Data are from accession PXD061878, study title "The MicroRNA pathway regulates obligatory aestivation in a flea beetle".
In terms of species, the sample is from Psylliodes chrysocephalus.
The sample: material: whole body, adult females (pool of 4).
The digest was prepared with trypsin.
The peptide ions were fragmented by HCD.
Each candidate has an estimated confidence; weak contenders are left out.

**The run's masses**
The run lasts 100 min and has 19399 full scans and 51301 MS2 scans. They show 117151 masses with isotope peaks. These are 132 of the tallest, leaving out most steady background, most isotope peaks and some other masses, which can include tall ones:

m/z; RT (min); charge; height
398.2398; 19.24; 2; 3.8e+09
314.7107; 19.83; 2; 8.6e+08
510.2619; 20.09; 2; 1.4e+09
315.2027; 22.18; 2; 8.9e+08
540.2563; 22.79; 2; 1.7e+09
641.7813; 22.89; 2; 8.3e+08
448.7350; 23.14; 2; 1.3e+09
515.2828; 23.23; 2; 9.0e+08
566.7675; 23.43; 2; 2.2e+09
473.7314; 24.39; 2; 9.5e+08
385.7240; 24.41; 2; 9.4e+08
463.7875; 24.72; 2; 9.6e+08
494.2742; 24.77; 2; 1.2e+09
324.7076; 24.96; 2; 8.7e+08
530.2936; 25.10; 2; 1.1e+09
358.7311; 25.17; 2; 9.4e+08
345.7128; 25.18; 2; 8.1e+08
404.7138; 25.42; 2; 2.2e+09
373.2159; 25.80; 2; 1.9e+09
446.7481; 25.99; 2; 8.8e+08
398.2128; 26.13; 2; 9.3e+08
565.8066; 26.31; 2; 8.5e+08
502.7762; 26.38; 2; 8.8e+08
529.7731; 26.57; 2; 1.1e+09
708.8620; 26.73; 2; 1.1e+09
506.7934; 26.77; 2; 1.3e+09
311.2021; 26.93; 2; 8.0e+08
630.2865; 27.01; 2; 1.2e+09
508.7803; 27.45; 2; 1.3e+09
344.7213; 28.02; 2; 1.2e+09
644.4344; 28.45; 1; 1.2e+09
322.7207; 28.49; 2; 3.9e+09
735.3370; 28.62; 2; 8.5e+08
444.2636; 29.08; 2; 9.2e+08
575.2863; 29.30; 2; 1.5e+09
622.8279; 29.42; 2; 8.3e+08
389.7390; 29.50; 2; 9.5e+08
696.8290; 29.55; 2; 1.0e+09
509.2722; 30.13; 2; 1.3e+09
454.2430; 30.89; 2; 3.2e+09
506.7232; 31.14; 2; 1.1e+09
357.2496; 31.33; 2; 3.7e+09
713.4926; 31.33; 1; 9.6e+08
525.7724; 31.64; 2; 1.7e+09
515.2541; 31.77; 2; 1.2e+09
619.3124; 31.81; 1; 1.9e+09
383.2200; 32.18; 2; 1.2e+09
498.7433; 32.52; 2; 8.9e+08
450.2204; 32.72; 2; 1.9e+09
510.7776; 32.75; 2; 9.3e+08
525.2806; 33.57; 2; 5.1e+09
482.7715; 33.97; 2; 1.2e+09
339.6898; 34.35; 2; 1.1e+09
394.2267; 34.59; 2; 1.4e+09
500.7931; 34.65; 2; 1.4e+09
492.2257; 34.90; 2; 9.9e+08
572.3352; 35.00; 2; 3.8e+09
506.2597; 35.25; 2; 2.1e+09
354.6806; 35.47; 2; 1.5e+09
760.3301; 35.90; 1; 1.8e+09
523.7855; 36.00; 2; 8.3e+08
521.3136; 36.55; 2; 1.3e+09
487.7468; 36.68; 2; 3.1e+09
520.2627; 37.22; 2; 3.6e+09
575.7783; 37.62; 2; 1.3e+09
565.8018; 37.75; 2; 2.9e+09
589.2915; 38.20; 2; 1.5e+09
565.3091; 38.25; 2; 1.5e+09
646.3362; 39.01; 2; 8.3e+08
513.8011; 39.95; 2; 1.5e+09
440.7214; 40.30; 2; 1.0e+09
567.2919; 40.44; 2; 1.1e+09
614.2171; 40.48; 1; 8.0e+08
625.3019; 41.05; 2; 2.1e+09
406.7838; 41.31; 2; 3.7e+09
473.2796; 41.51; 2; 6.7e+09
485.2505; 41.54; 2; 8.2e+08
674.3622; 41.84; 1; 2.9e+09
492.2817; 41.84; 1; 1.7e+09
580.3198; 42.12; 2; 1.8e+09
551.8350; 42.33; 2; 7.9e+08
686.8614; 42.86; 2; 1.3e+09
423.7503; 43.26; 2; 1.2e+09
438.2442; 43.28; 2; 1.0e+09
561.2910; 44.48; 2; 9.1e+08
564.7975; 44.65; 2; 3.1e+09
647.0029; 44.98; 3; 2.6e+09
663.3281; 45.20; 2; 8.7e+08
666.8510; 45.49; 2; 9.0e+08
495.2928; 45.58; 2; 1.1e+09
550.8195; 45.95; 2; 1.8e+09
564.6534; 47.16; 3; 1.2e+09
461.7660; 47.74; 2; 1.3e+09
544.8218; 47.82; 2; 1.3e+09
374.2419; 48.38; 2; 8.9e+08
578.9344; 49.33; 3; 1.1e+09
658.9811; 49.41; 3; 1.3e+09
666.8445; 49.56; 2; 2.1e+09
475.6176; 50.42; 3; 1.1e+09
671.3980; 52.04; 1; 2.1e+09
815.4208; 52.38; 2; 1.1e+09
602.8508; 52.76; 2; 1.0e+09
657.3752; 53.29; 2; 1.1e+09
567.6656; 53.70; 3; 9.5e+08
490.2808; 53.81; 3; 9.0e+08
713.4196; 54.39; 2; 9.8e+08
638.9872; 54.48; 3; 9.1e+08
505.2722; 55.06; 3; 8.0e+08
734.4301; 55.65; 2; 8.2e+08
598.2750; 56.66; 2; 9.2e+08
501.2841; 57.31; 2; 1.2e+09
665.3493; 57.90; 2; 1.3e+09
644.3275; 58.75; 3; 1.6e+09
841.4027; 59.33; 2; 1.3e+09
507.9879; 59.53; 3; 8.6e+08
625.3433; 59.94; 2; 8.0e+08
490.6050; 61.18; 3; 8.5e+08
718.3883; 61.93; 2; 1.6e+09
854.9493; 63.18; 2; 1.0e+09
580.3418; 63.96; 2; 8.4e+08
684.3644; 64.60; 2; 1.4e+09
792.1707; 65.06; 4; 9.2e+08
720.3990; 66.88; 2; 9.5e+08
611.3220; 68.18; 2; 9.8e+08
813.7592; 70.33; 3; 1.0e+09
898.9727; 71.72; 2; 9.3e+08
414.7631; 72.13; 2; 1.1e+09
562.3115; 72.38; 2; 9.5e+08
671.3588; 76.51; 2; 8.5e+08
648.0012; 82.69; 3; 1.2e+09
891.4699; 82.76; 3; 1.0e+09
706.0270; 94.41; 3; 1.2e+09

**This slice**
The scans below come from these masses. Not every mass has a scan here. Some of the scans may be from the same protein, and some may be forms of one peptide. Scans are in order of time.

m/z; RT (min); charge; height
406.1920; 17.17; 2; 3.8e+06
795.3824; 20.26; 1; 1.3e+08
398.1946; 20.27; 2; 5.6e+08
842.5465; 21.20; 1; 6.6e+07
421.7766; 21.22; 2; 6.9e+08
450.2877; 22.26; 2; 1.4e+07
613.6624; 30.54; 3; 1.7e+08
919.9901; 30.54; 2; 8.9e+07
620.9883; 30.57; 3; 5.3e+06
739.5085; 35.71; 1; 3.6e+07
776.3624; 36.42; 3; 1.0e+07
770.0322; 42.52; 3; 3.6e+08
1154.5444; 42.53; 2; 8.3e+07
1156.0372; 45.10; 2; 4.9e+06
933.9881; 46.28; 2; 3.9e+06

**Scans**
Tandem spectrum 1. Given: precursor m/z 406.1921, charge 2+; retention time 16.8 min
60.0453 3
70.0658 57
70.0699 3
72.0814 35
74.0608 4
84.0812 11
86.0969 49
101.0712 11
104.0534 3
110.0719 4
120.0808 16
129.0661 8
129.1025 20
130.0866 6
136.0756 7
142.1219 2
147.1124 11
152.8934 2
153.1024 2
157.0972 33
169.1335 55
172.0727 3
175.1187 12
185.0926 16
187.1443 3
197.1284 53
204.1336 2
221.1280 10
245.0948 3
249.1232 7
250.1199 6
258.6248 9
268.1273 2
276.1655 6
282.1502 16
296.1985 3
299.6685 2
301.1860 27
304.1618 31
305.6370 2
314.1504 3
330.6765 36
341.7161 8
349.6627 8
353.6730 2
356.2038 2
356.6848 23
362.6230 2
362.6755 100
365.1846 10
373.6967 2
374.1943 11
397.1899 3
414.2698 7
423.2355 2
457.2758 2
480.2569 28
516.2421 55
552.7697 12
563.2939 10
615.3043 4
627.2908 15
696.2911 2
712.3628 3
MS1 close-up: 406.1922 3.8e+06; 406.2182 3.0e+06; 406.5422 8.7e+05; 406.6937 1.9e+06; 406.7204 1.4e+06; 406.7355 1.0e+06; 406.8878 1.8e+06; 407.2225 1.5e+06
Best match: SPM(ox)GFTR
Assignment confidence: 99%
Next best: none
Annotation:
- 175.1187: y1+
- 276.1655: y2+
- 423.2355: y3+
- 480.2569: y4+
- 627.2908: y5+
- 314.1504: y5++
- 362.6755: y6++
- 185.0926: b2+
- 563.2939: y5-CH4SO+
- 282.1502: y5-CH4SO++
- 305.6370: y5-NH3++
- 330.6765: y6-CH4SO++
- 353.6730: y6-H2O++
- 268.1273: b3-CH4SO+
- 60.0453: a1+
- 157.0972: a2+
- 374.1943: precursor-CH4SO++
- 397.1899: precursor-H2O++
- 70.0658: imm P
- 74.0608: imm T
- 104.0534: imm M
- 120.0808: imm F

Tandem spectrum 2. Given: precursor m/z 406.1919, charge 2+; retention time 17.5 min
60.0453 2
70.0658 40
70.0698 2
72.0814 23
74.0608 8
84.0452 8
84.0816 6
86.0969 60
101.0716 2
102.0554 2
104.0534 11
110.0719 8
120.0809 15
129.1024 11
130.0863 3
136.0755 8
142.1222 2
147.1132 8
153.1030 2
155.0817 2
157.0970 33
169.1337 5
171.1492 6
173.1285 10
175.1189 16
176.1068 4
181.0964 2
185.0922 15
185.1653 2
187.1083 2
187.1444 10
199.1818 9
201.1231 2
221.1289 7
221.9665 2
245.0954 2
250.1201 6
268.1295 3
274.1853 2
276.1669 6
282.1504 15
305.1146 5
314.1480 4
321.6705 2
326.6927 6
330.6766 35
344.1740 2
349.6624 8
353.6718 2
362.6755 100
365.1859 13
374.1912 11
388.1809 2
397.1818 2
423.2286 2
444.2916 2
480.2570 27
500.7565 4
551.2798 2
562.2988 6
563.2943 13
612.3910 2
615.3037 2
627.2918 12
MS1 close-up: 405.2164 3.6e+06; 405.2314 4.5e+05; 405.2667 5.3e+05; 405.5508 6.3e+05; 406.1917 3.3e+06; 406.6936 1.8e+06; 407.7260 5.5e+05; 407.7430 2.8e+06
Same precursor as scan 1. The peaks in common include that scan's b2+, y1+, y2+, y4+, y5+, y5++ and y6++.
Best match: SPM(ox)GFTR
Assignment confidence: 99%
Next best: none
Annotation:
- 175.1189: y1+
- 276.1669: y2+
- 480.2570: y4+
- 627.2918: y5+
- 314.1480: y5++
- 362.6755: y6++
- 185.0922: b2+
- 563.2943: y5-CH4SO+
- 282.1504: y5-CH4SO++
- 330.6766: y6-CH4SO++
- 353.6718: y6-H2O++
- 268.1295: b3-CH4SO+
- 60.0453: a1+
- 157.0970: a2+
- 374.1912: precursor-CH4SO++
- 245.0954: int(PM(ox))
- 70.0658: imm P
- 74.0608: imm T
- 104.0534: imm M
- 120.0809: imm F

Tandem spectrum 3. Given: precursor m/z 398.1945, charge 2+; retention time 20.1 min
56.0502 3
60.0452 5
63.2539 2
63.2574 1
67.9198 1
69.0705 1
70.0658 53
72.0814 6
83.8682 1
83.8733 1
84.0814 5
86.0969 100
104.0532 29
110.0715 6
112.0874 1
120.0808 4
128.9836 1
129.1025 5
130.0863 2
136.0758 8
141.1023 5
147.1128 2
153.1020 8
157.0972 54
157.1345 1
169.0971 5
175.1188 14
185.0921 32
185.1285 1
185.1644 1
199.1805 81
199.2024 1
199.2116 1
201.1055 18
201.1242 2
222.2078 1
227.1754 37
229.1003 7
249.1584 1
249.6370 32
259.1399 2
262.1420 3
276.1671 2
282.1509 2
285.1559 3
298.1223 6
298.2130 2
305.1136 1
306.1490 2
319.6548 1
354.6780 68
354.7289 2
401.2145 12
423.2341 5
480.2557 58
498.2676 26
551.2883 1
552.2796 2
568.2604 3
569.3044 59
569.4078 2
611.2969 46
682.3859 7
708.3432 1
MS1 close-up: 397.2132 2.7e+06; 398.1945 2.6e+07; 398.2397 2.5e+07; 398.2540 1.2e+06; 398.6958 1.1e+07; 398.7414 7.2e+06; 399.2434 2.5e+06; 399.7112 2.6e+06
Against scan 2, the neutral mass is about 15.99 Da lighter. Recurring here: that scan's b2+, y1+, y2+ and y4+. Shifted by that mass, divided by the ion's charge: that scan's y5+ to 611.2969, y5++ to 306.1490, y6++ to 354.6780.
Best match: SPMGFTR
Assignment confidence: 99%
Next best: none
Annotation:
- 175.1188: y1+
- 276.1671: y2+
- 423.2341: y3+
- 480.2557: y4+
- 611.2969: y5+
- 306.1490: y5++
- 708.3432: y6+
- 354.6780: y6++
- 185.0921: b2+
- 259.1399: y2-NH3+
- 298.1223: b3-H2O+
- 60.0452: a1+
- 157.0972: a2+
- 201.1055: int(PM-CO)
- 229.1003: int(PM)
- 70.0658: imm P
- 104.0532: imm M
- 112.0874: imm R-NH3
- 120.0808: imm F
Likely co-fragmented peptide: IIAPPER, 2+, precursor 398.24. Ions: b2+ 227.1754, b3+ 298.2130, y3+ 401.2145, y4+ 498.2676, y5+ 569.3044, y6+ 682.3859

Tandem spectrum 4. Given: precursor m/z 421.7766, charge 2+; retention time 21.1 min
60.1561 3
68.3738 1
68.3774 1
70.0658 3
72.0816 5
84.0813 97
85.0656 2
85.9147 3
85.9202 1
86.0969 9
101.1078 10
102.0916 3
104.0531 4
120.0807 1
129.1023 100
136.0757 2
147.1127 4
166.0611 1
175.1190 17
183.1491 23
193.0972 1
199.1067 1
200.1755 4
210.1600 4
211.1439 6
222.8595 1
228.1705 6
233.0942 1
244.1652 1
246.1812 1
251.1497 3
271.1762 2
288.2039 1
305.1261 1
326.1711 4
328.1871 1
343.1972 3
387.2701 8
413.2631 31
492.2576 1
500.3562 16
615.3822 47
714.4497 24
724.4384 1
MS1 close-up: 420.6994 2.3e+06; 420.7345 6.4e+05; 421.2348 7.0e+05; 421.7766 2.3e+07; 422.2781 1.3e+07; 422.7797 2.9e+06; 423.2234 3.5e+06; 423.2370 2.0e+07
Best match: KVDIVLR
Assignment confidence: 99%
Next best: none
Annotation:
- 175.1190: y1+
- 288.2039: y2+
- 387.2701: y3+
- 500.3562: y4+
- 615.3822: y5+
- 714.4497: y6+
- 228.1705: b2+
- 343.1972: b3+
- 271.1762: y2-NH3+
- 210.1600: b2-H2O+
- 211.1439: b2-NH3+
- 326.1711: b3-NH3+
- 101.1078: a1+
- 200.1755: a2+
- 413.2631: precursor-NH3++
- 328.1871: int(VDI)
- 72.0816: imm V
- 84.0813: imm K-NH3
- 86.0969: imm L/I

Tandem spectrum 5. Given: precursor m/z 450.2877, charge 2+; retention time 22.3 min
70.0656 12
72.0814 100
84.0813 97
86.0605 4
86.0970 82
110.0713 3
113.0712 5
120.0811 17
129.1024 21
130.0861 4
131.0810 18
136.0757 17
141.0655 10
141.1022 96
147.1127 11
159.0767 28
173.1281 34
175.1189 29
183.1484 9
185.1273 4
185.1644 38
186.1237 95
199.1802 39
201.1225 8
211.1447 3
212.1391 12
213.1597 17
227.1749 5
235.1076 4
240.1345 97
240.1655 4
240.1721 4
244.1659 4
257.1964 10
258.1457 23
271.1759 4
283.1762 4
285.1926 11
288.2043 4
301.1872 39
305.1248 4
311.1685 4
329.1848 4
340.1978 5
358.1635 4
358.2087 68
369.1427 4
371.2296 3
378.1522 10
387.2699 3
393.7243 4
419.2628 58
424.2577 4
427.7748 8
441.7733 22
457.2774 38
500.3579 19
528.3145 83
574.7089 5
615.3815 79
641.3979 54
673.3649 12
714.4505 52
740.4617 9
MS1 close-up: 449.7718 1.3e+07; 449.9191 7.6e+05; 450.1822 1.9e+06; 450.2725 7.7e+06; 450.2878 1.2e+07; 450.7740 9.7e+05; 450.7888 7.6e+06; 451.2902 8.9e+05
Against scan 4, the neutral mass is about 57.02 Da heavier. Shared peaks include that scan's y1+, y2+, y3+, y4+, y5+ and y6+. Moved by the same mass: that scan's b2+ to 285.1926.
Best match: K(cam)VDIVLR
Assignment confidence: 50%
Next best: (cam)-KVDIVLR (confidence 40%)
Annotation for the leading candidate:
- 175.1189: y1+
- 288.2043: y2+
- 387.2699: y3+
- 500.3579: y4+
- 615.3815: y5+
- 714.4505: y6+
- 285.1926: b2+
- 271.1759: y2-NH3+
- 257.1964: a2+
- 441.7733: precursor-NH3++
- 72.0814: imm V
- 86.0970: imm L/I

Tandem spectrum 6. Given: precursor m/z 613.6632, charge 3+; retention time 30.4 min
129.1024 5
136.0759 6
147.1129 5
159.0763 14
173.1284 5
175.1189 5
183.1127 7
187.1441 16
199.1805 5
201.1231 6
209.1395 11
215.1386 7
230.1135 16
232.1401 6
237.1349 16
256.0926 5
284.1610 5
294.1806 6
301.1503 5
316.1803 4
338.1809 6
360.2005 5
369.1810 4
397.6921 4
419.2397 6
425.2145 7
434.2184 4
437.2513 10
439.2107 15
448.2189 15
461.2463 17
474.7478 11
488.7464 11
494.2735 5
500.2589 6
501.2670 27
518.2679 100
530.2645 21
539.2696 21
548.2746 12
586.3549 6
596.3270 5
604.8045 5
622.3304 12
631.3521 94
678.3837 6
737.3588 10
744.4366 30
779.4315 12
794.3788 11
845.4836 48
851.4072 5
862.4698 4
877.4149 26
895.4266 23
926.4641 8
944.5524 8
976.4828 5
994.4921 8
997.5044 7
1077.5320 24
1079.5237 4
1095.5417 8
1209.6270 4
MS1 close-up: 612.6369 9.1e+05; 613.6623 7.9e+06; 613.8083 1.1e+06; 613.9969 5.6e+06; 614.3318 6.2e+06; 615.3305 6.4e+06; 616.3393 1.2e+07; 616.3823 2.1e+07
Best match: HVTVGQDGTVTIIGTQGR
Assignment confidence: 99%
Next best: none
Annotation:
- 175.1189: y1+
- 232.1401: y2+
- 360.2005: y3+
- 461.2463: y4+
- 518.2679: y5+
- 631.3521: y6+
- 316.1803: y6++
- 744.4366: y7+
- 845.4836: y8+
- 944.5524: y9+
- 501.2670: y15+++
- 237.1349: b2+
- 338.1809: b3+
- 437.2513: b4+
- 494.2735: b5+
- 622.3304: b6+
- 737.3588: b7+
- 369.1810: b7++
- 794.3788: b8+
- 397.6921: b8++
- 895.4266: b9+
- 448.2189: b9++
- 994.4921: b10+
- 1095.5417: b11+
- 548.2746: b11++
- 500.2589: y5-H2O+
- 419.2397: b4-H2O+
- 877.4149: b9-H2O+
- 439.2107: b9-H2O++
- 976.4828: b10-H2O+
- 488.7464: b10-H2O++
- 1077.5320: b11-H2O+
- 539.2696: b11-H2O++
- 209.1395: a2+
- 159.0763: int(GT)
- 173.1284: int(VT-CO)
- 183.1127: int(VT-H2O)
- 187.1441: int(TI-CO)
- 201.1231: int(VT)
- 215.1386: int(TI)
- 230.1135: int(TQ)

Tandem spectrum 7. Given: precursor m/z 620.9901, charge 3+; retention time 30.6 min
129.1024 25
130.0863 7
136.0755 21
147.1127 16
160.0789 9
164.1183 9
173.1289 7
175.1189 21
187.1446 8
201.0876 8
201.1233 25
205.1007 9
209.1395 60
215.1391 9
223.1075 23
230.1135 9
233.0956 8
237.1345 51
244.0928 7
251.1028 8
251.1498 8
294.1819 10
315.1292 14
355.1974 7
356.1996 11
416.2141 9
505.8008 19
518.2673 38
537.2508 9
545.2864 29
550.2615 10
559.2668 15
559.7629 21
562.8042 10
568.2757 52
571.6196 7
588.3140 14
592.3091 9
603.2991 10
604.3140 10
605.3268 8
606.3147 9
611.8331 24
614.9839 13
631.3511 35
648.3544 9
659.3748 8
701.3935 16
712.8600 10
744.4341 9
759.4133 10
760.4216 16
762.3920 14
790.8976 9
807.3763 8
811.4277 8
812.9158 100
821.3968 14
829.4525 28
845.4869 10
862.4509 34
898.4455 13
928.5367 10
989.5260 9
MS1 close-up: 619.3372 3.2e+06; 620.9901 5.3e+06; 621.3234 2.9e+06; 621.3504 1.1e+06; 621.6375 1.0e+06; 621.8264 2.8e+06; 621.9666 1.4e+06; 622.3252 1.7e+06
Relative to scan 6, this peptide measures about 21.98 Da heavier. Shared peaks include that scan's b2+, y1+, y5+, y6+, y7+ and y8+. Moved by the same mass, divided by the ion's charge: scan 6's b11++ to 559.2668.
Best match: HVTVGQDGTVTIIGTQGR, carrying a sodium ion in place of a proton (+21.982 Da) at an undetermined site
Assignment confidence: 90%
Next best: none
Annotation:
- 175.1189: y1+
- 518.2673: y5+
- 631.3511: y6+
- 744.4341: y7+
- 845.4869: y8+
- 712.8600: y14++
- 762.3920: y15++
- 812.9158: y16++
- 862.4509: y17++
- 237.1345: b2+
- 559.2668: b11++
- 604.3140: b6-H2O+
- 550.2615: b11-H2O++
- 209.1395: a2+
- 614.9839: precursor-H2O+++
- 173.1289: int(VT-CO)
- 187.1446: int(TI-CO)
- 201.1233: int(VT)
- 215.1391: int(TI)
- 230.1135: int(TQ)

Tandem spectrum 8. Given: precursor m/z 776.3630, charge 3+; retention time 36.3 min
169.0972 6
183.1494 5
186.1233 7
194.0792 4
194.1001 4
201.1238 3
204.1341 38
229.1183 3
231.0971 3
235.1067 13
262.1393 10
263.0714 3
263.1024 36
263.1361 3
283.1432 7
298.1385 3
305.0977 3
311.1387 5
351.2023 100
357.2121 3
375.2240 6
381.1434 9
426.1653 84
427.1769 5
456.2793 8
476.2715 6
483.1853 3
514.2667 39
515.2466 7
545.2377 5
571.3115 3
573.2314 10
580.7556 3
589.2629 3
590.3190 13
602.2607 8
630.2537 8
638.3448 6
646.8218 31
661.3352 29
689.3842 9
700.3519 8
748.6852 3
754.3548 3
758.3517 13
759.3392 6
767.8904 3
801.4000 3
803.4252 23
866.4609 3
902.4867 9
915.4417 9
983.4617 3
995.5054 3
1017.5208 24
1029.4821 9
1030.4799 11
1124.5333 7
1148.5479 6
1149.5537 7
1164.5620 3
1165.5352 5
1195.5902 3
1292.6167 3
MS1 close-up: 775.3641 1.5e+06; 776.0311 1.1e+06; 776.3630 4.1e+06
Best match: KVEVDETNNMM(ox)DVNVNTLDK selected as M+3
Assignment confidence: 65%
Next best: KVEVDETNNM(ox)MDVNVNTLDK selected as M+3 (confidence 30%)
Annotation for the leading candidate:
- 262.1393: y2+
- 375.2240: y3+
- 476.2715: y4+
- 590.3190: y5+
- 689.3842: y6+
- 803.4252: y7+
- 902.4867: y8+
- 1017.5208: y9+
- 1164.5620: y10+
- 357.2121: b3+
- 456.2793: b4+
- 571.3115: b5+
- 700.3519: b6+
- 801.4000: b7+
- 915.4417: b8+
- 1029.4821: b9+
- 515.2466: b9++
- 1030.4799: b9+ isotope

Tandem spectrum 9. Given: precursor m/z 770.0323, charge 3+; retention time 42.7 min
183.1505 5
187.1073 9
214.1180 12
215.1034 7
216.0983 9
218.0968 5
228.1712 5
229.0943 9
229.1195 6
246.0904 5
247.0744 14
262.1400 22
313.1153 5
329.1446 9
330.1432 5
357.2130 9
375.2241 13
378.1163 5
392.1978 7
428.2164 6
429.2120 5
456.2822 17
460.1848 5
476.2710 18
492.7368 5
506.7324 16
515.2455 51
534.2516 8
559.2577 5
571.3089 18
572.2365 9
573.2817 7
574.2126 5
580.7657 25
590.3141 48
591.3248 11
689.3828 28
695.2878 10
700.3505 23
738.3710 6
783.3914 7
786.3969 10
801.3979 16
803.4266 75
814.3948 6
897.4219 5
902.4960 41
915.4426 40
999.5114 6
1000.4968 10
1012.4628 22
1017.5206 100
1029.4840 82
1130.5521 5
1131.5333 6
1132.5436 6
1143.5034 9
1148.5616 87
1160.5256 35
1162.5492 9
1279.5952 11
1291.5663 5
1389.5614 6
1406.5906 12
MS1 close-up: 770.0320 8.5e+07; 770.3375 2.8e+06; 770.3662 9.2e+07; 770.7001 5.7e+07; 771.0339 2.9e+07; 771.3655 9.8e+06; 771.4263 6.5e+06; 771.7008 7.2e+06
Best match: KVEVDETNNMMDVNVNTLDK
Assignment confidence: 99%
Next best: none
Annotation:
- 262.1400: y2+
- 375.2241: y3+
- 476.2710: y4+
- 590.3141: y5+
- 689.3828: y6+
- 803.4266: y7+
- 902.4960: y8+
- 1017.5206: y9+
- 1148.5616: y10+
- 1279.5952: y11+
- 228.1712: b2+
- 357.2130: b3+
- 456.2822: b4+
- 571.3089: b5+
- 700.3505: b6+
- 801.3979: b7+
- 915.4426: b8+
- 1029.4840: b9+
- 515.2455: b9++
- 1160.5256: b10+
- 580.7657: b10++
- 1291.5663: b11+
- 1406.5906: b12+
- 786.3969: y7-NH3+
- 999.5114: y9-H2O+
- 1000.4968: y9-NH3+
- 1130.5521: y10-H2O+
- 1131.5333: y10-NH3+
- 783.3914: b7-H2O+
- 392.1978: b7-H2O++
- 1012.4628: b9-NH3+
- 506.7324: b9-NH3++
- 1143.5034: b10-NH3+
- 1389.5614: b12-NH3+
- 695.2878: b12-NH3++
- 187.1073: int(VD-CO)
- 214.1180: int(VN)
- 215.1034: int(VD)
- 216.0983: int(TN)
- 218.0968: int(NM-CO)
- 229.0943: int(NN)
- 229.1195: int(VE)
- 246.0904: int(NM)
- 247.0744: int(MD)
- 329.1446: int(DVN)
- 330.1432: int(TNN)
- 378.1163: int(MMD)
- 428.2164: int(DVNV)
- 429.2120: int(NVNT)
- 460.1848: int(MDVN)
- 1132.5436: y10-NH3+ isotope

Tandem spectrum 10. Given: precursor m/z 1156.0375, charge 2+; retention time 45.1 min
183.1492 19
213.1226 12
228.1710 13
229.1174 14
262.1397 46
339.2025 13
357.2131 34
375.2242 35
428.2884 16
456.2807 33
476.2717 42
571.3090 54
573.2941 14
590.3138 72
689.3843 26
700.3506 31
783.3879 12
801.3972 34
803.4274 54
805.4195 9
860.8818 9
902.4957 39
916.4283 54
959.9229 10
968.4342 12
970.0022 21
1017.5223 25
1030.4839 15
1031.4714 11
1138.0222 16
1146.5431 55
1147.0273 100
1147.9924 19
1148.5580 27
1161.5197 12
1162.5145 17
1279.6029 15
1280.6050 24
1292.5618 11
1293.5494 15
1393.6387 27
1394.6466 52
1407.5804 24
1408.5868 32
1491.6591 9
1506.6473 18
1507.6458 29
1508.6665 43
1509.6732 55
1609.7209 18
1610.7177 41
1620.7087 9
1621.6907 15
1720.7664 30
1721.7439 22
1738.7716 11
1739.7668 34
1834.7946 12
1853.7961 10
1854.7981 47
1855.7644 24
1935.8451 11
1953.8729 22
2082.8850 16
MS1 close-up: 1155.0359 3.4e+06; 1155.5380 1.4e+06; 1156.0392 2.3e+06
Best match: KVEVDETN(deam)NMMDVNVNTLDK selected as M+2
Assignment confidence: 90%
Next best: none
Annotation:
- 262.1397: y2+
- 375.2242: y3+
- 476.2717: y4+
- 590.3138: y5+
- 689.3843: y6+
- 803.4274: y7+
- 902.4957: y8+
- 1017.5223: y9+
- 1148.5580: y10+
- 1279.6029: y11+
- 1393.6387: y12+
- 1508.6665: y13+
- 1609.7209: y14+
- 1738.7716: y15+
- 1853.7961: y16+
- 228.1710: b2+
- 357.2131: b3+
- 456.2807: b4+
- 571.3090: b5+
- 700.3506: b6+
- 801.3972: b7+
- 916.4283: b8+
- 1161.5197: b10+
- 1292.5618: b11+
- 1407.5804: b12+
- 1506.6473: b13+
- 573.2941: y5-NH3+
- 1491.6591: y13-NH3+
- 1720.7664: y15-H2O+
- 1721.7439: y15-NH3+
- 860.8818: y15-H2O++
- 1935.8451: y17-NH3+
- 339.2025: b3-H2O+
- 783.3879: b7-H2O+
- 428.2884: a4+
- 229.1174: int(VE)
- 1162.5145: b10+ isotope
- 1280.6050: y11+ isotope
- 1394.6466: y12+ isotope
- 1408.5868: b12+ isotope
- 1507.6458: b13+ isotope
- 1509.6732: y13+ isotope
- 1610.7177: y14+ isotope
- 1739.7668: y15+ isotope
- 1854.7981: y16+ isotope

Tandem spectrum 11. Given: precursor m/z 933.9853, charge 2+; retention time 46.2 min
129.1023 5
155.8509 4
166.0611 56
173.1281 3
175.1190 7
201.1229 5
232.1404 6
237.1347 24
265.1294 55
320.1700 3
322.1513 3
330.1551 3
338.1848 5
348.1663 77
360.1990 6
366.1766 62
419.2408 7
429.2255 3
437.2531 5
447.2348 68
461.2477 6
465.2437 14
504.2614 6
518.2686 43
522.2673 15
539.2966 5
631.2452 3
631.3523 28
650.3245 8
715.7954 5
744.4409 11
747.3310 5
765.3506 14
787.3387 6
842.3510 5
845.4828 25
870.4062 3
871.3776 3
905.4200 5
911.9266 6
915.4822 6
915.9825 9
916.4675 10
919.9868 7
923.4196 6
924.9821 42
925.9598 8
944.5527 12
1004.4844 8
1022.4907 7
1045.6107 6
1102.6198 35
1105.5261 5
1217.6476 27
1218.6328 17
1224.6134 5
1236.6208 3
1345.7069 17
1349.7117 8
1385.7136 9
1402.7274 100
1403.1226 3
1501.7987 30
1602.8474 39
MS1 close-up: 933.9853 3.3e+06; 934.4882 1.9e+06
Compared with scan 6, this peptide measures about 27.99 Da heavier. Recurring here: that scan's y2+, y3+, y4+, y5+, y6+, y7+, y8+ and y9+. Moved by the same mass: that scan's b2+ to 265.1294, b3+ to 366.1766, b4+ to 465.2437, b5+ to 522.2673, b6+ to 650.3245.
Best match: (fo)-HVTVGQDGTVTIIGTQGR
Assignment confidence: 90%
Next best: none
Annotation:
- 175.1190: y1+
- 232.1404: y2+
- 360.1990: y3+
- 461.2477: y4+
- 518.2686: y5+
- 631.3523: y6+
- 744.4409: y7+
- 845.4828: y8+
- 944.5527: y9+
- 1102.6198: y11+
- 1217.6476: y12+
- 1345.7069: y13+
- 1402.7274: y14+
- 1501.7987: y15+
- 1602.8474: y16+
- 166.0611: b1+
- 265.1294: b2+
- 366.1766: b3+
- 465.2437: b4+
- 522.2673: b5+
- 650.3245: b6+
- 765.3506: b7+
- 923.4196: b9+
- 1022.4907: b10+
- 1236.6208: b12+
- 1349.7117: b13+
- 1385.7136: y14-NH3+
- 348.1663: b3-H2O+
- 447.2348: b4-H2O+
- 504.2614: b5-H2O+
- 1004.4844: b10-H2O+
- 1105.5261: b11-H2O+
- 237.1347: a2+
- 338.1848: a3+
- 437.2531: a4+
- 924.9821: precursor-H2O++
- 173.1281: int(VT-CO)
- 201.1229: int(VT)

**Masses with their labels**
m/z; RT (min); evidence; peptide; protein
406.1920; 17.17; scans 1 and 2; SPM(ox)GFTR; Uncharacterized protein (A0A9P0CJC7)
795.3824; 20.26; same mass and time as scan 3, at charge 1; SPMGFTR; Uncharacterized protein (A0A9P0CJC7)
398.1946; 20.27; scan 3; SPMGFTR; Uncharacterized protein (A0A9P0CJC7)
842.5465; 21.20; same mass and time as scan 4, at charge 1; KVDIVLR; Uncharacterized protein (A0A9P0CJC7)
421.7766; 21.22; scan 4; KVDIVLR; Uncharacterized protein (A0A9P0CJC7)
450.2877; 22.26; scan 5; K(cam)VDIVLR (site uncertain); Uncharacterized protein (A0A9P0CJC7)
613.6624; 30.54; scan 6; HVTVGQDGTVTIIGTQGR; Uncharacterized protein (A0A9P0CJC7)
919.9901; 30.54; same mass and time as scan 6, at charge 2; HVTVGQDGTVTIIGTQGR; Uncharacterized protein (A0A9P0CJC7)
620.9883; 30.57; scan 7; HVTVGQDGTVTIIGTQGR + a sodium ion in place of a proton (+21.982 Da) (site open); Uncharacterized protein (A0A9P0CJC7)
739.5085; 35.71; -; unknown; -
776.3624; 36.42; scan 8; KVEVDETNNMM(ox)DVNVNTLDK selected as M+3 (site uncertain); Uncharacterized protein (A0A9P0CJC7)
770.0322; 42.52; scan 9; KVEVDETNNMMDVNVNTLDK; Uncharacterized protein (A0A9P0CJC7)
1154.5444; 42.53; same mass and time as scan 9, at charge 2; KVEVDETNNMMDVNVNTLDK; Uncharacterized protein (A0A9P0CJC7)
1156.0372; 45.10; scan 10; KVEVDETN(deam)NMMDVNVNTLDK selected as M+2; Uncharacterized protein (A0A9P0CJC7)
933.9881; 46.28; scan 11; (fo)-HVTVGQDGTVTIIGTQGR; Uncharacterized protein (A0A9P0CJC7)

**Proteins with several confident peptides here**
- Scans 1, 2, 3, 4, 5, 6, 7, 8, 9, 10 and 11: 4 peptides of Uncharacterized protein (PSYICH_LOCUS1754, A0A9P0CJC7). These scans cover residues 23-40 and 53-86 of its 466 residues.